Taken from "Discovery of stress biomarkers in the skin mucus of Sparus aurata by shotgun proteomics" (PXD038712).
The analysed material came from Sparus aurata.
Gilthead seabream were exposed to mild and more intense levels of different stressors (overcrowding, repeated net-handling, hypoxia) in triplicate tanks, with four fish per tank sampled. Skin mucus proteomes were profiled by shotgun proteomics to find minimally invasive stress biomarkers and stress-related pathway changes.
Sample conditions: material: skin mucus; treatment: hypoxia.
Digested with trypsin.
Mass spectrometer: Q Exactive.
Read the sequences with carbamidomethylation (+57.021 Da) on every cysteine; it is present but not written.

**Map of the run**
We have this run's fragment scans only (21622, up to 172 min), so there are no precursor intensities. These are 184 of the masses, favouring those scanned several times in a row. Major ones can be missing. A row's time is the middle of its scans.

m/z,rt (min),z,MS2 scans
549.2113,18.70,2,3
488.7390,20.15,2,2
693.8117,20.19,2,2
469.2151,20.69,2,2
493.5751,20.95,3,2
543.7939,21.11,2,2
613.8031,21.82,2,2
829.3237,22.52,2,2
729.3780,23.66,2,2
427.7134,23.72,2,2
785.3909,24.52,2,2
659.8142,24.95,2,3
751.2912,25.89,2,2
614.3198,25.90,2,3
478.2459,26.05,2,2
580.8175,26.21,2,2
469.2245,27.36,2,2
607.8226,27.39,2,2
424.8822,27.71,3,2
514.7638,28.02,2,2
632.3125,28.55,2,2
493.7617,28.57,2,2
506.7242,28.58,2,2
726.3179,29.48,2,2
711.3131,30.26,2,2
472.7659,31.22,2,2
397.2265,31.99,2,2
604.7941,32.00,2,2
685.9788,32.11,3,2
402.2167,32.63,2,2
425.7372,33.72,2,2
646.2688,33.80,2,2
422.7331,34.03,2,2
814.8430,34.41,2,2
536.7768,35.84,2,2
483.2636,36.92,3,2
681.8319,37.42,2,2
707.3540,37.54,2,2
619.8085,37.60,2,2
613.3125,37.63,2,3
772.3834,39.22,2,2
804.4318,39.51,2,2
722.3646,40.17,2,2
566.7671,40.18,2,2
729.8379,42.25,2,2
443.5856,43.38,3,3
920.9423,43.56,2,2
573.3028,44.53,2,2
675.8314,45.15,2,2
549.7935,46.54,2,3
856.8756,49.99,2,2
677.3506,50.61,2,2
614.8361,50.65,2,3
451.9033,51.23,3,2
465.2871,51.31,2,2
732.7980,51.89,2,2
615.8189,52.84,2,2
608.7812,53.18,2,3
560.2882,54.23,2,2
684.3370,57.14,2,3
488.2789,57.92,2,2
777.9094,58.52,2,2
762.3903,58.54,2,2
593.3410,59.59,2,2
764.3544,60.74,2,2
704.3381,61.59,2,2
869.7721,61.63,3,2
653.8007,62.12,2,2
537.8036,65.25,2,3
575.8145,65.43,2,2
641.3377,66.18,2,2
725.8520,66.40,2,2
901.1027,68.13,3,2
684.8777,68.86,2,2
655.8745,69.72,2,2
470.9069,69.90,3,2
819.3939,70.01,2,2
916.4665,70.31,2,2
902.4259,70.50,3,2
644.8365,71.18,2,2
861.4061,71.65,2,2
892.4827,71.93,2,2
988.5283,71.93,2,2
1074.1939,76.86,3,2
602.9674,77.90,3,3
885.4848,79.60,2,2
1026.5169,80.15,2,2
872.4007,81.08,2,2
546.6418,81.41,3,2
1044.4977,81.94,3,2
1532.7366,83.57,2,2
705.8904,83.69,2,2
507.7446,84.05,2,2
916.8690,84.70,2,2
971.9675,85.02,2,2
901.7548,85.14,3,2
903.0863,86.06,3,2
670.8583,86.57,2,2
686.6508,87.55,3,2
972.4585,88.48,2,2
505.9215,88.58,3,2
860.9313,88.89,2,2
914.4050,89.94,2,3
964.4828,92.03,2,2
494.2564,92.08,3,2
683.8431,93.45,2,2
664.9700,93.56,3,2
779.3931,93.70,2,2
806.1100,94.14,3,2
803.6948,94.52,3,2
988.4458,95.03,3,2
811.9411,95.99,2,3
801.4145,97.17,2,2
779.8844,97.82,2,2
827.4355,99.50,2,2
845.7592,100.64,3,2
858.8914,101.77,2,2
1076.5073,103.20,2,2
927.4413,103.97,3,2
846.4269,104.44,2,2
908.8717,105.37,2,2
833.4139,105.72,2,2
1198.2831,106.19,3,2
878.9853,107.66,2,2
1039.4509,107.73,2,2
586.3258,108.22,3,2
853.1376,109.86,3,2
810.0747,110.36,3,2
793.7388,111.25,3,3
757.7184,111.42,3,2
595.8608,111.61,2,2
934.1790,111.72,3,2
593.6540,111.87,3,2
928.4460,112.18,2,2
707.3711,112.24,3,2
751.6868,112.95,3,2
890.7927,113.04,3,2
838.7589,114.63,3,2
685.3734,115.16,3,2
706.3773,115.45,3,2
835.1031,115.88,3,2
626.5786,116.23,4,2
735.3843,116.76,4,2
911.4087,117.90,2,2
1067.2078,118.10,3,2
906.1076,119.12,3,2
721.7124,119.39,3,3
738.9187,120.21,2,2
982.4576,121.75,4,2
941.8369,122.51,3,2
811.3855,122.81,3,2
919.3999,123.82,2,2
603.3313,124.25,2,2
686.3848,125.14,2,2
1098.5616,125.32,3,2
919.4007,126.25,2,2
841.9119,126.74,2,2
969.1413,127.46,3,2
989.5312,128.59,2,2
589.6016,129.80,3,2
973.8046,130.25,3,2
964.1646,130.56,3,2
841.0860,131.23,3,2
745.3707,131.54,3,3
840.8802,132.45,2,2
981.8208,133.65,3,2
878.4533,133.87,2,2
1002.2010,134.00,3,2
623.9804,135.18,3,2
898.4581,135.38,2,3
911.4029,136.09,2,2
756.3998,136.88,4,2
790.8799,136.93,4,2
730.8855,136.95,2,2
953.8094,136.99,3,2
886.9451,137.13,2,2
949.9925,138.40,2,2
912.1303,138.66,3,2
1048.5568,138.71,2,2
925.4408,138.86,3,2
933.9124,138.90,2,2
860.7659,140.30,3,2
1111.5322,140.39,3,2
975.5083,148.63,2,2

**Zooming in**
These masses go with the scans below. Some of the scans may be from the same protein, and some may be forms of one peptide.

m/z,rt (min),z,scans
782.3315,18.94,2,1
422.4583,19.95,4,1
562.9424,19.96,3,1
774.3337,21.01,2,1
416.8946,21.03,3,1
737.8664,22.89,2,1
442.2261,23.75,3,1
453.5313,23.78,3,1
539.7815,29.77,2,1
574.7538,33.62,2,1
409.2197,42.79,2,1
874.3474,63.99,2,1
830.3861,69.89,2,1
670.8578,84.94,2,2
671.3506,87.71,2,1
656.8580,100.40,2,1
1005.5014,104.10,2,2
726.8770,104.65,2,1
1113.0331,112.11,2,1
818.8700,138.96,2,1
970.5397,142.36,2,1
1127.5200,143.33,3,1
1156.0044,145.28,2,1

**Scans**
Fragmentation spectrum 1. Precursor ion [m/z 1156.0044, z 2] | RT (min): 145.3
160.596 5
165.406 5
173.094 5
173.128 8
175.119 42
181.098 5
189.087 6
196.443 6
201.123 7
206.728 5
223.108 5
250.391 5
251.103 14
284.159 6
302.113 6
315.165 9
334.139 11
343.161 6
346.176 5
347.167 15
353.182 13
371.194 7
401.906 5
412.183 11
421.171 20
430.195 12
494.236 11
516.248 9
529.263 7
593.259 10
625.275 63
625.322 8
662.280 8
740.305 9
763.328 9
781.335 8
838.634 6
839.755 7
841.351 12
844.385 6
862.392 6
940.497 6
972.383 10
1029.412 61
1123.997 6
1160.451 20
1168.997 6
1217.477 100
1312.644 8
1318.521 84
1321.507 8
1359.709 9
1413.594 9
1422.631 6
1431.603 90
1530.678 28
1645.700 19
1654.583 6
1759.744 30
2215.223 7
First choice: TSYSLNDVLTGMGMTDMFGDR
Match confidence: 0.99
Ion assignments: 175.12: y1 | 347.17: y3 | 494.24: y4 | 625.28: y5 | 740.31: y6 | 841.35: y7 | 972.38: y8 | 1029.41: y9 | 1160.45: y10 | 1217.48: y11 | 1318.52: y12 | 1431.60: y13 | 1530.68: y14 | 1645.70: y15 | 1759.74: y16 | 189.09: b2 | 781.34: b7 | 1413.59: y13-H2O | 334.14: b3-H2O | 421.17: b4-H2O | 763.33: b7-H2O | 862.39: b8-H2O | 173.13: internal SL-CO | 201.12: internal SL | 223.11: internal SY-CO | 251.10: internal SY | 315.17: internal SLN | 343.16: internal LND | 430.20: internal SLND

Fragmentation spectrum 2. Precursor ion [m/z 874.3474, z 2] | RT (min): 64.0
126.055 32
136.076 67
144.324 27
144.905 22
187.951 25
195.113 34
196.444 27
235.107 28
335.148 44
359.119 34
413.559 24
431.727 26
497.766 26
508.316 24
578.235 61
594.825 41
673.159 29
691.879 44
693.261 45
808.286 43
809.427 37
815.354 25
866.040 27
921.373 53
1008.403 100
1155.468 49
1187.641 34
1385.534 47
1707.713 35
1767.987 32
First choice: YAQDDFSLDDNECR
Match confidence: 0.99
Ion assignments: 335.15: y2 | 578.24: y4 | 693.26: y5 | 808.29: y6 | 921.37: y7 | 1008.40: y8 | 1155.47: y9 | 1385.53: y11 | 235.11: b2 | 359.12: internal QDD | 136.08: imm(Y)

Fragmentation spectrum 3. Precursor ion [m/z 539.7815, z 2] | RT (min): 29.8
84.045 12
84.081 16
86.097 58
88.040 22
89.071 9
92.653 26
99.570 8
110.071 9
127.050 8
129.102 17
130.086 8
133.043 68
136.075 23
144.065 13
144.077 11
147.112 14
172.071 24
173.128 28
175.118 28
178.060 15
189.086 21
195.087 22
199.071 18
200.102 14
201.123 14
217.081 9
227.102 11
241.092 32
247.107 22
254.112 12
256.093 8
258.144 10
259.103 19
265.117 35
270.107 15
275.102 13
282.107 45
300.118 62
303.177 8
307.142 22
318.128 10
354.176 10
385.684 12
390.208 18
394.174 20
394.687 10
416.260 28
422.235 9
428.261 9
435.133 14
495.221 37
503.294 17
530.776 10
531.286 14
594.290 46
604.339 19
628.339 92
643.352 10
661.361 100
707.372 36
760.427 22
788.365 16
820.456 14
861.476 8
First choice: NGSLIVTSCK
Match confidence: 0.99
Ion assignments: 147.11: y1 | 307.14: y2 | 394.17: y3 | 495.22: y4 | 594.29: y5 | 707.37: y6 | 820.46: y7 | 172.07: b2 | 259.10: b3 | 129.10: y1-H2O | 130.09: y1-NH3 | 241.09: b3-H2O | 354.18: b4-H2O | 144.08: a2 | 530.78: parent-H2O++ | 258.14: internal GSL | 84.08: imm(K-NH3) | 86.10: imm(L/I) | 133.04: imm(C(cam))
Likely also present: EYCPDIQR, charge 2, m/z 540.74; its peaks: 175.12: y1 | 303.18: y2 | 416.26: y3 | 531.29: y4 | 628.34: y5 | 788.37: y6

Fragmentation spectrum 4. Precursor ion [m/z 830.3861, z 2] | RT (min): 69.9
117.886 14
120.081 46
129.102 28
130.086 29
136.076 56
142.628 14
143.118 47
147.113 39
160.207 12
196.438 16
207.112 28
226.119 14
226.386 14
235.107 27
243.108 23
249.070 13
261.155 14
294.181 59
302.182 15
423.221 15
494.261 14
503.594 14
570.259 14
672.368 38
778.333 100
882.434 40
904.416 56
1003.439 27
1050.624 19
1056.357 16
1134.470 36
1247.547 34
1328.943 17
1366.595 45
First choice: AVNQLDDPQYAEFK, carrying a sodium ion in place of a proton (+21.982 Da) at an undetermined site
Match confidence: 0.90
Ion assignments: 147.11: y1 | 294.18: y2 | 423.22: y3 | 494.26: y4 | 882.43: y7 | 1134.47: y9 | 1247.55: y10 | 778.33: b7 | 1003.44: b9 | 1366.60: b12 | 129.10: y1-H2O | 130.09: y1-NH3 | 143.12: a2 | 207.11: internal YA-CO | 226.12: internal PQ | 235.11: internal YA | 243.11: internal NQ | 120.08: imm(F) | 136.08: imm(Y)

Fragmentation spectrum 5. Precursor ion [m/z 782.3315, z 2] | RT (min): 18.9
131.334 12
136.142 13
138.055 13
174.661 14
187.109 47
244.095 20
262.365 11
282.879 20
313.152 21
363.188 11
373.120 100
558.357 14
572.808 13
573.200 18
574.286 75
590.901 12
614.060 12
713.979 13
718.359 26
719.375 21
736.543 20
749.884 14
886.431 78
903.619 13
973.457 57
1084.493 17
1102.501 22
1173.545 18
First choice: ENM(+15.99)AESPNTPNTDK
Match confidence: 0.99
Ion assignments: 363.19: y3 | 574.29: y5 | 886.43: y8 | 973.46: y9 | 1102.50: y10 | 1173.55: y11 | 244.10: b2 | 1084.49: y10-H2O | 373.12: b3-H2O | 573.20: b5-H2O | 313.15: internal PNT

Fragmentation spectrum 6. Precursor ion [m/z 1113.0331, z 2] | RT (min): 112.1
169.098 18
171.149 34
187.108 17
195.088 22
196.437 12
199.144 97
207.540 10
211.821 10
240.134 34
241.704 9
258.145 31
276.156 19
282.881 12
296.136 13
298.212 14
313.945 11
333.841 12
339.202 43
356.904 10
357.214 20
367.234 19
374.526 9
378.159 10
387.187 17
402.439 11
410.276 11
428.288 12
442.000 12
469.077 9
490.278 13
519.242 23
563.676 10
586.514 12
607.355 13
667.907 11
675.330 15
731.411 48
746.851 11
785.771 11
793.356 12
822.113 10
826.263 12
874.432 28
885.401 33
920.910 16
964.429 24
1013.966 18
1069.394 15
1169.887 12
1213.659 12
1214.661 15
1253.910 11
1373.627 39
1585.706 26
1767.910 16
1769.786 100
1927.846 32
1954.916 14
First choice: VVVSAPSPDAPMFVMGVNEEK + a sodium ion in place of a proton (+21.982 Da) (site open)
Match confidence: 0.40
Ion assignments: 276.16: y2 | 519.24: y4 | 675.33: y6 | 1585.71: y14 | 793.36: y14++ | 1769.79: y16 | 885.40: y16++ | 920.91: y17++ | 1927.85: y18 | 964.43: y18++ | 1013.97: y19++ | 199.14: b2 | 298.21: b3 | 874.43: b9 | 258.15: y2-H2O | 387.19: y3-H2O | 367.23: b4-H2O | 171.15: a2 | 169.10: internal AP | 187.11: internal VS | 357.21: internal VVSA

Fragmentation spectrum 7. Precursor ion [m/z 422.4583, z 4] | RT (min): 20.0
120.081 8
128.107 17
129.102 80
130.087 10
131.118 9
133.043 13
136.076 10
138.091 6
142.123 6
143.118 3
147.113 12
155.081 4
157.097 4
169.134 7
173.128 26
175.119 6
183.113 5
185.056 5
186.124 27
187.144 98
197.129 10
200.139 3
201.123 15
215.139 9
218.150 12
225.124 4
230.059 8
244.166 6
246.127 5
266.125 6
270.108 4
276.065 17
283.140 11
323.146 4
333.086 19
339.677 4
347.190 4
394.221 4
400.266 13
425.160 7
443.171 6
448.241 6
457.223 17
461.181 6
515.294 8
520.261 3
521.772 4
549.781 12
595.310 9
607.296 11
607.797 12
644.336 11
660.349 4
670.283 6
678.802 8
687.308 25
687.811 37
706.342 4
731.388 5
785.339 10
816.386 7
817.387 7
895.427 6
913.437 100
First choice: VTICDGKPGDEDRPK
Match confidence: 0.99
Ion assignments: 147.11: y1 | 244.17: y2 | 400.27: y3 | 515.29: y4 | 644.34: y5 | 816.39: y7 | 913.44: y8 | 457.22: y8++ | 549.78: y10++ | 607.30: y11++ | 687.31: y12++ | 201.12: b2 | 129.10: y1-H2O | 130.09: y1-NH3 | 895.43: y8-H2O | 678.80: y12-NH3++ | 183.11: b2-H2O | 173.13: a2 | 270.11: internal PGD | 333.09: internal CDG | 461.18: internal CDGK | 670.28: internal PGDEDR | 133.04: imm(C(cam)) | 607.80: y11++ iso1 | 687.81: y12++ iso1

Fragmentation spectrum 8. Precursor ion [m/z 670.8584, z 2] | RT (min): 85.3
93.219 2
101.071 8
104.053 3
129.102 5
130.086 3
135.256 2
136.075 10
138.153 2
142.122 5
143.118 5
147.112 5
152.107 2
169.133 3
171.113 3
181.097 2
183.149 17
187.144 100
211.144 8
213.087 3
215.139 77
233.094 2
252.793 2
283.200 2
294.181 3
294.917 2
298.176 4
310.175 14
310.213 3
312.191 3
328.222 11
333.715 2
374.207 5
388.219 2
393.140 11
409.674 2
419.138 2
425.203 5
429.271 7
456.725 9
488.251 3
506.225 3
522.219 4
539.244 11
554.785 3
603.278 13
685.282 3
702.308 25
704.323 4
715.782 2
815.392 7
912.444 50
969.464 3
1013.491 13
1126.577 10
First choice: TLLTPIYNDYK
Match confidence: 0.99
Ion assignments: 147.11: y1 | 310.18: y2 | 425.20: y3 | 539.24: y4 | 702.31: y5 | 815.39: y6 | 912.44: y7 | 456.73: y7++ | 1013.49: y8 | 1126.58: y9 | 215.14: b2 | 328.22: b3 | 429.27: b4 | 129.10: y1-H2O | 130.09: y1-NH3 | 522.22: y4-NH3 | 685.28: y5-NH3 | 554.79: y9-H2O++ | 310.21: b3-H2O | 187.14: a2 | 183.15: internal PI-CO | 211.14: internal PI | 294.18: internal LTP-H2O | 312.19: internal LTP | 374.21: internal PIY | 393.14: internal YND | 488.25: internal PIYN | 506.23: internal IYND | 603.28: internal PIYND | 136.08: imm(Y)

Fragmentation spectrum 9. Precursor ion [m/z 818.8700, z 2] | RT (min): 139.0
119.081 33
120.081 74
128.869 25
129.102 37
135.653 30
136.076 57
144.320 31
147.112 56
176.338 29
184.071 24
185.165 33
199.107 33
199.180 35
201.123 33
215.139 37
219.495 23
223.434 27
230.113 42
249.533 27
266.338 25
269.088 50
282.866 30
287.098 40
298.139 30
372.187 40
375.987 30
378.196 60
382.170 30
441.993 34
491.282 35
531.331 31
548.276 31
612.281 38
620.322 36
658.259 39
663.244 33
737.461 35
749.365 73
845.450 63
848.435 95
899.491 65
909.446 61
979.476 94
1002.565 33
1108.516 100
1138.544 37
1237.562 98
First choice: GDGGLEEMVEELSSGK
Match confidence: 0.99
Ion assignments: 147.11: y1 | 378.20: y4 | 491.28: y5 | 620.32: y6 | 749.37: y7 | 848.44: y8 | 979.48: y9 | 1108.52: y10 | 1237.56: y11 | 287.10: b4 | 658.26: b7 | 129.10: y1-H2O | 269.09: b4-H2O | 382.17: b5-H2O

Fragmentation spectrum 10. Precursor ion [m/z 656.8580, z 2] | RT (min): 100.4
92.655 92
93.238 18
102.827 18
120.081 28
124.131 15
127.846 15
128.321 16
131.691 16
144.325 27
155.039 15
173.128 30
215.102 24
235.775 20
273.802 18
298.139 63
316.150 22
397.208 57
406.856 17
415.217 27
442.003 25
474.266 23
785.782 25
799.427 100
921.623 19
First choice: DVTVVPIDIADR
Match confidence: 0.90
Ion assignments: 474.27: y4 | 799.43: y7 | 215.10: b2 | 316.15: b3 | 415.22: b4 | 298.14: b3-H2O | 397.21: b4-H2O

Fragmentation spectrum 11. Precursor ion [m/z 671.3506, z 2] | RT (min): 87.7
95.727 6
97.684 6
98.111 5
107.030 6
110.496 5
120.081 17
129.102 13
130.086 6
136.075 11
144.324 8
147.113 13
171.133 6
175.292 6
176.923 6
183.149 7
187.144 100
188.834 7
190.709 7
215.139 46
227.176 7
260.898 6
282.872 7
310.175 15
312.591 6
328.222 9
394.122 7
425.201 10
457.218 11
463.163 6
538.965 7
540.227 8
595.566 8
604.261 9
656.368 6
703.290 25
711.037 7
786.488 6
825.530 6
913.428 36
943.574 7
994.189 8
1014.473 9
Against scan 8, this peptide measures about 0.98 Da heavier. Recurring here: that scan's b2, b3, y1, y2 and y3. Moved by the same mass, divided by the ion's charge: scan 8's y4 to 540.23, y5 to 703.29, y7 to 913.43, y7++ to 457.22, y8 to 1014.47.
First choice: TLLTPIYN(+0.98)DYK
Match confidence: 0.99
Ion assignments: 147.11: y1 | 310.18: y2 | 425.20: y3 | 540.23: y4 | 703.29: y5 | 913.43: y7 | 457.22: y7++ | 1014.47: y8 | 215.14: b2 | 328.22: b3 | 129.10: y1-H2O | 130.09: y1-NH3 | 187.14: a2 | 227.18: internal LL | 394.12: internal YN(+0.98)D | 604.26: internal PIYN(+0.98)D | 136.08: imm(Y)

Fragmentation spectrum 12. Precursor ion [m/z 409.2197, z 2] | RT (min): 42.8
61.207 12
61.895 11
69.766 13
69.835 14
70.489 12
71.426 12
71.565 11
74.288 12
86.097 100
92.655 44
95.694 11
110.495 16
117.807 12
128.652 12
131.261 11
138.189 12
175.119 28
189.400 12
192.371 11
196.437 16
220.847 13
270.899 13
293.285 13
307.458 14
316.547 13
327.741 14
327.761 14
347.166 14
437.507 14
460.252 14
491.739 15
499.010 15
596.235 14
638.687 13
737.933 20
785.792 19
First choice: unassigned

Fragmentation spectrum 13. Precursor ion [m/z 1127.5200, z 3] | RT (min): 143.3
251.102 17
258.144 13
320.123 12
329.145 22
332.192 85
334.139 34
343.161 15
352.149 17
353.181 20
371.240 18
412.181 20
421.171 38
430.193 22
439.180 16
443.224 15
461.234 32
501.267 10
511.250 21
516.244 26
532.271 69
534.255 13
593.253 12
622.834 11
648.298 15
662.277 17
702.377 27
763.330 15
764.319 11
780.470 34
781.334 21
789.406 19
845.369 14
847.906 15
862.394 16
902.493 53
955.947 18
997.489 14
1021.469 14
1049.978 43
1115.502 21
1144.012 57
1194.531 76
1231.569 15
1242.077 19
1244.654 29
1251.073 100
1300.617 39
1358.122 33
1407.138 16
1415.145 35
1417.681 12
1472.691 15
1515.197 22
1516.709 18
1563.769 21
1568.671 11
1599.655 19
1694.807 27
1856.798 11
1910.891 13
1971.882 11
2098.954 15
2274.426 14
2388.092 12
Against scan 1, the neutral mass is about 1069.54 Da heavier. Shared peaks include that scan's b7. Shifted by that mass: scan 1's y1 to 1244.65 (y12 here), y4 to 1563.77 (y15 here), y5 to 1694.81 (y16 here), y7 to 1910.89 (y18 here), y9 to 2098.95 (y20 here).
First choice: TSYSLNDVLTGMGMTDMFGDRADLSGIAEGQK
Match confidence: 0.99
Ion assignments: 332.19: y3 | 461.23: y4 | 532.27: y5 | 702.38: y7 | 789.41: y8 | 902.49: y9 | 1244.65: y12 | 622.83: y12++ | 1563.77: y15 | 1694.81: y16 | 847.91: y16++ | 1910.89: y18 | 955.95: y18++ | 1021.47: y19++ | 2098.95: y20 | 1049.98: y20++ | 1115.50: y21++ | 1144.01: y22++ | 1194.53: y23++ | 1251.07: y24++ | 1300.62: y25++ | 1358.12: y26++ | 1415.15: y27++ | 1515.20: y29++ | 352.15: b3 | 439.18: b4 | 781.33: b7 | 258.14: y2-NH3 | 443.22: y4-H2O | 1242.08: y24-H2O++ | 334.14: b3-H2O | 421.17: b4-H2O | 534.26: b5-H2O | 648.30: b6-H2O | 763.33: b7-H2O | 862.39: b8-H2O | 251.10: internal SY | 320.12: internal FGD | 329.15: internal NDV | 343.16: internal LND | 430.19: internal SLND

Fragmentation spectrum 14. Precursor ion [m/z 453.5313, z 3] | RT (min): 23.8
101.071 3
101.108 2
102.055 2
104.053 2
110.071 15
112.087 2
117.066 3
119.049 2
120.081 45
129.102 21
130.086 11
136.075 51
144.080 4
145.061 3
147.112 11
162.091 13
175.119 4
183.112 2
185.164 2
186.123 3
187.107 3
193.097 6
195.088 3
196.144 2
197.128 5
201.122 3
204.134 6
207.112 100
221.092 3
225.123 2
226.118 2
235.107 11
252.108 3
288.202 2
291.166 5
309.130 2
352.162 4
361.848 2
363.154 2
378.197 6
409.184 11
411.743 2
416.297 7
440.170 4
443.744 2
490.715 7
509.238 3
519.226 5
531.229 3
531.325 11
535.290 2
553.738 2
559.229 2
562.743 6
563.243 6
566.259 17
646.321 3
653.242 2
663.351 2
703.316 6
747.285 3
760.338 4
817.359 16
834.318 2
First choice: SFSGYGGHGMSSGK
Match confidence: 0.99
Ion assignments: 147.11: y1 | 204.13: y2 | 291.17: y3 | 378.20: y4 | 509.24: y5 | 566.26: y6 | 703.32: y7 | 352.16: y7++ | 760.34: y8 | 817.36: y9 | 409.18: y9++ | 490.72: y10++ | 519.23: y11++ | 562.74: y12++ | 235.11: b2 | 129.10: y1-H2O | 130.09: y1-NH3 | 186.12: y2-H2O | 187.11: y2-NH3 | 553.74: y12-H2O++ | 207.11: a2 | 117.07: internal SG-CO | 145.06: internal SG | 193.10: internal GY-CO | 195.09: internal GH | 221.09: internal GY | 252.11: internal GGH | 309.13: internal GGHG | 101.11: imm(K) | 104.05: imm(M) | 110.07: imm(H) | 120.08: imm(F) | 136.08: imm(Y) | 563.24: y12++ iso1

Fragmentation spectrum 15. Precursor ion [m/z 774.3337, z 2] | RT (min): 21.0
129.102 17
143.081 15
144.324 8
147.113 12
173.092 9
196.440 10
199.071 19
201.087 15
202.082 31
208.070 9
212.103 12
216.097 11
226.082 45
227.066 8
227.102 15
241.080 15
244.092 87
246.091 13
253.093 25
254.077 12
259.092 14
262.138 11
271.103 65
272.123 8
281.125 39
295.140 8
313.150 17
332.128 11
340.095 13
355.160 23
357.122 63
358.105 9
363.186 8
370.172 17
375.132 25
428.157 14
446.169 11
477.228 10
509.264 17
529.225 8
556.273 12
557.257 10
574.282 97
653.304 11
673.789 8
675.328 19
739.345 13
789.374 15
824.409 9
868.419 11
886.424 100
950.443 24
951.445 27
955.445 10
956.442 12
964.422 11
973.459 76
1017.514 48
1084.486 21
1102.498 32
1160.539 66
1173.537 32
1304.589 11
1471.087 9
Against scan 5, the neutral mass is about 16.00 Da lighter. Recurring here: scan 5's b2, y3, y5, y8, y9, y10 and y11.
First choice: ENMAESPNTPNTDK
Match confidence: 0.99
Ion assignments: 147.11: y1 | 262.14: y2 | 363.19: y3 | 477.23: y4 | 574.28: y5 | 675.33: y6 | 789.37: y7 | 886.42: y8 | 973.46: y9 | 1102.50: y10 | 1173.54: y11 | 244.09: b2 | 375.13: b3 | 446.17: b4 | 129.10: y1-H2O | 556.27: y5-H2O | 557.26: y5-NH3 | 868.42: y8-H2O | 955.45: y9-H2O | 1084.49: y10-H2O | 226.08: b2-H2O | 227.07: b2-NH3 | 357.12: b3-H2O | 358.11: b3-NH3 | 428.16: b4-H2O | 216.10: a2 | 173.09: internal AE-CO | 201.09: internal AE | 212.10: internal PN | 246.09: internal NM | 295.14: internal PNT-H2O | 313.15: internal PNT | 332.13: internal MAE

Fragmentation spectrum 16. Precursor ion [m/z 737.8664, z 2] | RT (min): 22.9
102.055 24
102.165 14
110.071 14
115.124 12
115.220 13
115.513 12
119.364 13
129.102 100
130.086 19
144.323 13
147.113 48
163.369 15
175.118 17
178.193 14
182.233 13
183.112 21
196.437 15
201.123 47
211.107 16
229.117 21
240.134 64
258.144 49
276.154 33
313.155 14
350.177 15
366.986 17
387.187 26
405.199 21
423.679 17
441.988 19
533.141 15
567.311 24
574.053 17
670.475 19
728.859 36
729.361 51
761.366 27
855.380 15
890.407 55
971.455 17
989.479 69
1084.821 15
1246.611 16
First choice: EVEKVEEQVEEK
Match confidence: 0.99
Ion assignments: 147.11: y1 | 276.15: y2 | 405.20: y3 | 761.37: y6 | 890.41: y7 | 989.48: y8 | 1246.61: y10 | 229.12: b2 | 971.46: b8 | 129.10: y1-H2O | 130.09: y1-NH3 | 258.14: y2-H2O | 387.19: y3-H2O | 211.11: b2-H2O | 567.31: b5-H2O | 102.06: a1 | 201.12: a2 | 728.86: parent-H2O++ | 729.36: parent-H2O++ iso1

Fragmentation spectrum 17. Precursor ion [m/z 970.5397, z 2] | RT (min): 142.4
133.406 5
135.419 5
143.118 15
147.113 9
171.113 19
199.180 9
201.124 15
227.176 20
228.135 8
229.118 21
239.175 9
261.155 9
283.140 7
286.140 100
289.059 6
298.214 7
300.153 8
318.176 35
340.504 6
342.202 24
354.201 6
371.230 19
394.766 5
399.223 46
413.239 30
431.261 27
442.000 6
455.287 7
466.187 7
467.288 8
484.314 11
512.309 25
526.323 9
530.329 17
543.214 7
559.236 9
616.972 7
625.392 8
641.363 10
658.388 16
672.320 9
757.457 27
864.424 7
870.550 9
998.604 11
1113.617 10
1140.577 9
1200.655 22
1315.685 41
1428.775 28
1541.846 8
First choice: AVDLLLDSDQIVQVLGNK
Match confidence: 0.99
Ion assignments: 147.11: y1 | 261.16: y2 | 318.18: y3 | 431.26: y4 | 530.33: y5 | 658.39: y6 | 757.46: y7 | 998.60: y9 | 1113.62: y10 | 1200.66: y11 | 1315.69: y12 | 1428.78: y13 | 1541.85: y14 | 171.11: b2 | 286.14: b3 | 399.22: b4 | 512.31: b5 | 625.39: b6 | 641.36: y6-NH3 | 143.12: a2 | 371.23: a4 | 484.31: a5 | 199.18: internal LL-CO | 201.12: internal DL-CO | 227.18: internal LL | 228.14: internal VQ | 229.12: internal DL | 342.20: internal DLL | 455.29: internal DLLL

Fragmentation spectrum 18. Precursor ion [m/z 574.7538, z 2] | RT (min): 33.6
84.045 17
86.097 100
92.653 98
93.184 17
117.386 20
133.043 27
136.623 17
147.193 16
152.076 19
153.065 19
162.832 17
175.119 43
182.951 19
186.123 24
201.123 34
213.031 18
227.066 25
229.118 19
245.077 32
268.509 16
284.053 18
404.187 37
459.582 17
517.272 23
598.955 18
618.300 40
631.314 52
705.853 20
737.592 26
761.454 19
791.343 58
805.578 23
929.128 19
First choice: EDLCNLNDR
Match confidence: 0.99
Ion assignments: 175.12: y1 | 404.19: y3 | 517.27: y4 | 631.31: y5 | 791.34: y6 | 245.08: b2 | 227.07: b2-H2O | 84.05: imm(E-H2O) | 86.10: imm(L/I) | 133.04: imm(C(cam))

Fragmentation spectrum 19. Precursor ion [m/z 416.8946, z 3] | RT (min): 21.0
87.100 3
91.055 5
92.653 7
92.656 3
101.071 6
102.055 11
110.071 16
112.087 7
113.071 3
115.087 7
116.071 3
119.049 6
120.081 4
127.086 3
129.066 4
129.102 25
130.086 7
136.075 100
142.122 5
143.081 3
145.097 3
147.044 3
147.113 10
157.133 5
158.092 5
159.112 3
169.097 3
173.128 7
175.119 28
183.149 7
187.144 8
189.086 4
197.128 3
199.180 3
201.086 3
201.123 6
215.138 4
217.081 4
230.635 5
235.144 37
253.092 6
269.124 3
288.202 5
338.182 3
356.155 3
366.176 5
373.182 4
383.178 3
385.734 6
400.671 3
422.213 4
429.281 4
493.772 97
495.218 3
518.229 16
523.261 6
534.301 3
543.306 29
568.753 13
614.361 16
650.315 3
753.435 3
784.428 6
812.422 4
First choice: YVSERPQTLR
Match confidence: 0.99
Ion assignments: 175.12: y1 | 288.20: y2 | 614.36: y5 | 385.73: y6++ | 493.77: y8++ | 543.31: y9++ | 158.09: y1-NH3 | 753.44: y6-NH3 | 534.30: y9-H2O++ | 235.14: a2 | 187.14: internal TL-CO | 189.09: internal SE-CO | 197.13: internal TL-H2O | 215.14: internal TL | 217.08: internal SE | 373.18: internal SER | 101.07: imm(Q) | 102.06: imm(E) | 112.09: imm(R-NH3) | 136.08: imm(Y)

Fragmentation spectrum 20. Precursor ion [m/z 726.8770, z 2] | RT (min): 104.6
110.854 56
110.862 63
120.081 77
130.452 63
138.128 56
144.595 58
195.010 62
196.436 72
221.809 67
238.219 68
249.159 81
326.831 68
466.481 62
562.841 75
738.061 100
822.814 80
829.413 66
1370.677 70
First choice: YLFSINPDLQSR
Match confidence: 0.60
Ion assignments: 829.41: y7 | 249.16: a2 | 120.08: imm(F)

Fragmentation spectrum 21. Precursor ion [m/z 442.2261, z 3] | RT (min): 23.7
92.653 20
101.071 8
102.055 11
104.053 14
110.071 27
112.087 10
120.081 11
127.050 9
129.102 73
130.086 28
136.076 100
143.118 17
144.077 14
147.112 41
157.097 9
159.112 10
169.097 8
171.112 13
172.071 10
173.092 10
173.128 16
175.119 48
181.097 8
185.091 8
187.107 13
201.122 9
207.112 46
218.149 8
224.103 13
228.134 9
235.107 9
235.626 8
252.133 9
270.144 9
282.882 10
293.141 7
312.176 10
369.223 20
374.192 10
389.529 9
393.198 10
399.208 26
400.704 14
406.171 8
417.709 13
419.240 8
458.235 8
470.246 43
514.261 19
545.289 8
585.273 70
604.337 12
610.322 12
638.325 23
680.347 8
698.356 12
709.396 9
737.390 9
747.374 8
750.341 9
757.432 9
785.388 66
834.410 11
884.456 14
First choice: NGPTAVSIDASHR
Match confidence: 0.99
Ion assignments: 175.12: y1 | 312.18: y2 | 399.21: y3 | 470.25: y4 | 235.63: y4++ | 585.27: y5 | 293.14: y5++ | 698.36: y6 | 785.39: y7 | 393.20: y7++ | 884.46: y8 | 172.07: b2 | 680.35: y6-H2O | 144.08: a2 | 252.13: internal PTA-H2O | 270.14: internal PTA | 110.07: imm(H) | 112.09: imm(R-NH3)

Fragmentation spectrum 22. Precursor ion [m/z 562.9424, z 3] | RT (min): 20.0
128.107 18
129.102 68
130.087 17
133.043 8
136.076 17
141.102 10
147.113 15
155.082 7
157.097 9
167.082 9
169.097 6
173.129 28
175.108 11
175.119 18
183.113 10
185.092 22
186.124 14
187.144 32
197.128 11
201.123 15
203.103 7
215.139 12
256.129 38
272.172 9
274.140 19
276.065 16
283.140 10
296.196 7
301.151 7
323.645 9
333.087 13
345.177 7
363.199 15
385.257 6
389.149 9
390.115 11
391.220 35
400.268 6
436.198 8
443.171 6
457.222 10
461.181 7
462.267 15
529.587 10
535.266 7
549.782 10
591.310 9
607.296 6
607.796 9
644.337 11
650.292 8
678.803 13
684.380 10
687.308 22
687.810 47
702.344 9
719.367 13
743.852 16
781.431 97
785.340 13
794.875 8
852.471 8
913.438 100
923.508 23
The same neutral mass as scan 7, in a different charge state and at about the same time. Recurring here: scan 7's y1, y3, y5, y8, y8++, y10++, y11++ and y12++.
First choice: VTICDGKPGDEDRPK
Match confidence: 0.99
Ion assignments: 147.11: y1 | 400.27: y3 | 644.34: y5 | 913.44: y8 | 457.22: y8++ | 549.78: y10++ | 607.30: y11++ | 687.31: y12++ | 743.85: y13++ | 201.12: b2 | 129.10: y1-H2O | 130.09: y1-NH3 | 678.80: y12-NH3++ | 183.11: b2-H2O | 296.20: b3-H2O | 173.13: a2 | 301.15: internal DGK | 333.09: internal CDG | 389.15: internal ICD | 461.18: internal CDGK | 133.04: imm(C(cam))

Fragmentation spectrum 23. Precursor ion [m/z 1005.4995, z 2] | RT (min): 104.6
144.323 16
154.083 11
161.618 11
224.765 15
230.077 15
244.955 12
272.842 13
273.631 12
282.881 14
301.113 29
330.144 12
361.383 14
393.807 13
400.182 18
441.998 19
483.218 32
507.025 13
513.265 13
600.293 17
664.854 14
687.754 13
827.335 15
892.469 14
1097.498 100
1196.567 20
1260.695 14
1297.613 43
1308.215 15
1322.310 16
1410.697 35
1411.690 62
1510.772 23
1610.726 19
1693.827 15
First choice: unassigned

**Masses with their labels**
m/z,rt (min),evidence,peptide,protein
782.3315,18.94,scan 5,ENM(+15.99)AESPNTPNTDK,ppp1r12c
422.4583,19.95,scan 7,VTICDGKPGDEDRPK,UBR4
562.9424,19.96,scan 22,VTICDGKPGDEDRPK,UBR4
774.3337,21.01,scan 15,ENMAESPNTPNTDK,ppp1r12c
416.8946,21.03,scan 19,YVSERPQTLR,ARFGEF2
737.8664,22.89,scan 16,EVEKVEEQVEEK,"Keratin, type II cytoskeletal 8-like (A0A671XHD7) (or a close relative)"
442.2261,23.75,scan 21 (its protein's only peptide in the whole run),NGPTAVSIDASHR,Si:dkey-267n13.1 (A0A671UJQ7) (rests on one peptide)
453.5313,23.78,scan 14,SFSGYGGHGMSSGK,"Keratin, type II cytoskeletal 8-like (A0A671XHD7) (or a close relative)"
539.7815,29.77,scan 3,NGSLIVTSCK,CORO1C
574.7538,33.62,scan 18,EDLCNLNDR,LMNA
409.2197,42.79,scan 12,unassigned,-
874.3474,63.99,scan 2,YAQDDFSLDDNECR,dcx
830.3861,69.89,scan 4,AVNQLDDPQYAEFK with a sodium ion in place of a proton (+21.982 Da) (unlocalised),apoa1
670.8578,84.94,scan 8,TLLTPIYNDYK,apoa1
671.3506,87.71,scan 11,TLLTPIYN(+0.98)DYK,apoa1
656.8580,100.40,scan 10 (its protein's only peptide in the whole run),DVTVVPIDIADR,Phosphatidylinositol transfer protein beta isoform (A0A671YA58) (rests on one peptide)
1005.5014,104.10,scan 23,unassigned,-
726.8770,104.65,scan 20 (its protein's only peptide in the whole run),YLFSINPDLQSR (uncertain),"ARID1A, if the peptide is right (rests on one peptide)"
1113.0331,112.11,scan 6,VVVSAPSPDAPMFVMGVNEEK with a sodium ion in place of a proton (+21.982 Da) (unlocalised) (only a guess),"GAPDHS, if the peptide is right"
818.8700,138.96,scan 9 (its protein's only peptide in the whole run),GDGGLEEMVEELSSGK,Drebrin-like a (A0A671VT34) (rests on one peptide)
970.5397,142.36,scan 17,AVDLLLDSDQIVQVLGNK,PRDX5
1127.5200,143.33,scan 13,TSYSLNDVLTGMGMTDMFGDRADLSGIAEGQK,Thyroxine-binding globulin (A0A671VW10)
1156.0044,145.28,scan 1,TSYSLNDVLTGMGMTDMFGDR,Thyroxine-binding globulin (A0A671VW10)

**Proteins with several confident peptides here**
- Scans 1 and 13: 2 peptides of Thyroxine-binding globulin (LOC115581111, A0A671VW10). These scans cover residues 313-344 of its 414 residues.
- Scans 4, 8 and 11: 2 peptides of Apolipoprotein A-I (apoa1, O42175). These scans cover residues 50-63 and 137-147 of its 260 residues.
- Scans 14 and 16: 2 peptides of Keratin, type II cytoskeletal 8-like (LOC115583920, A0A671XHD7). These scans cover residues 54-67 and 558-569 of its 613 residues.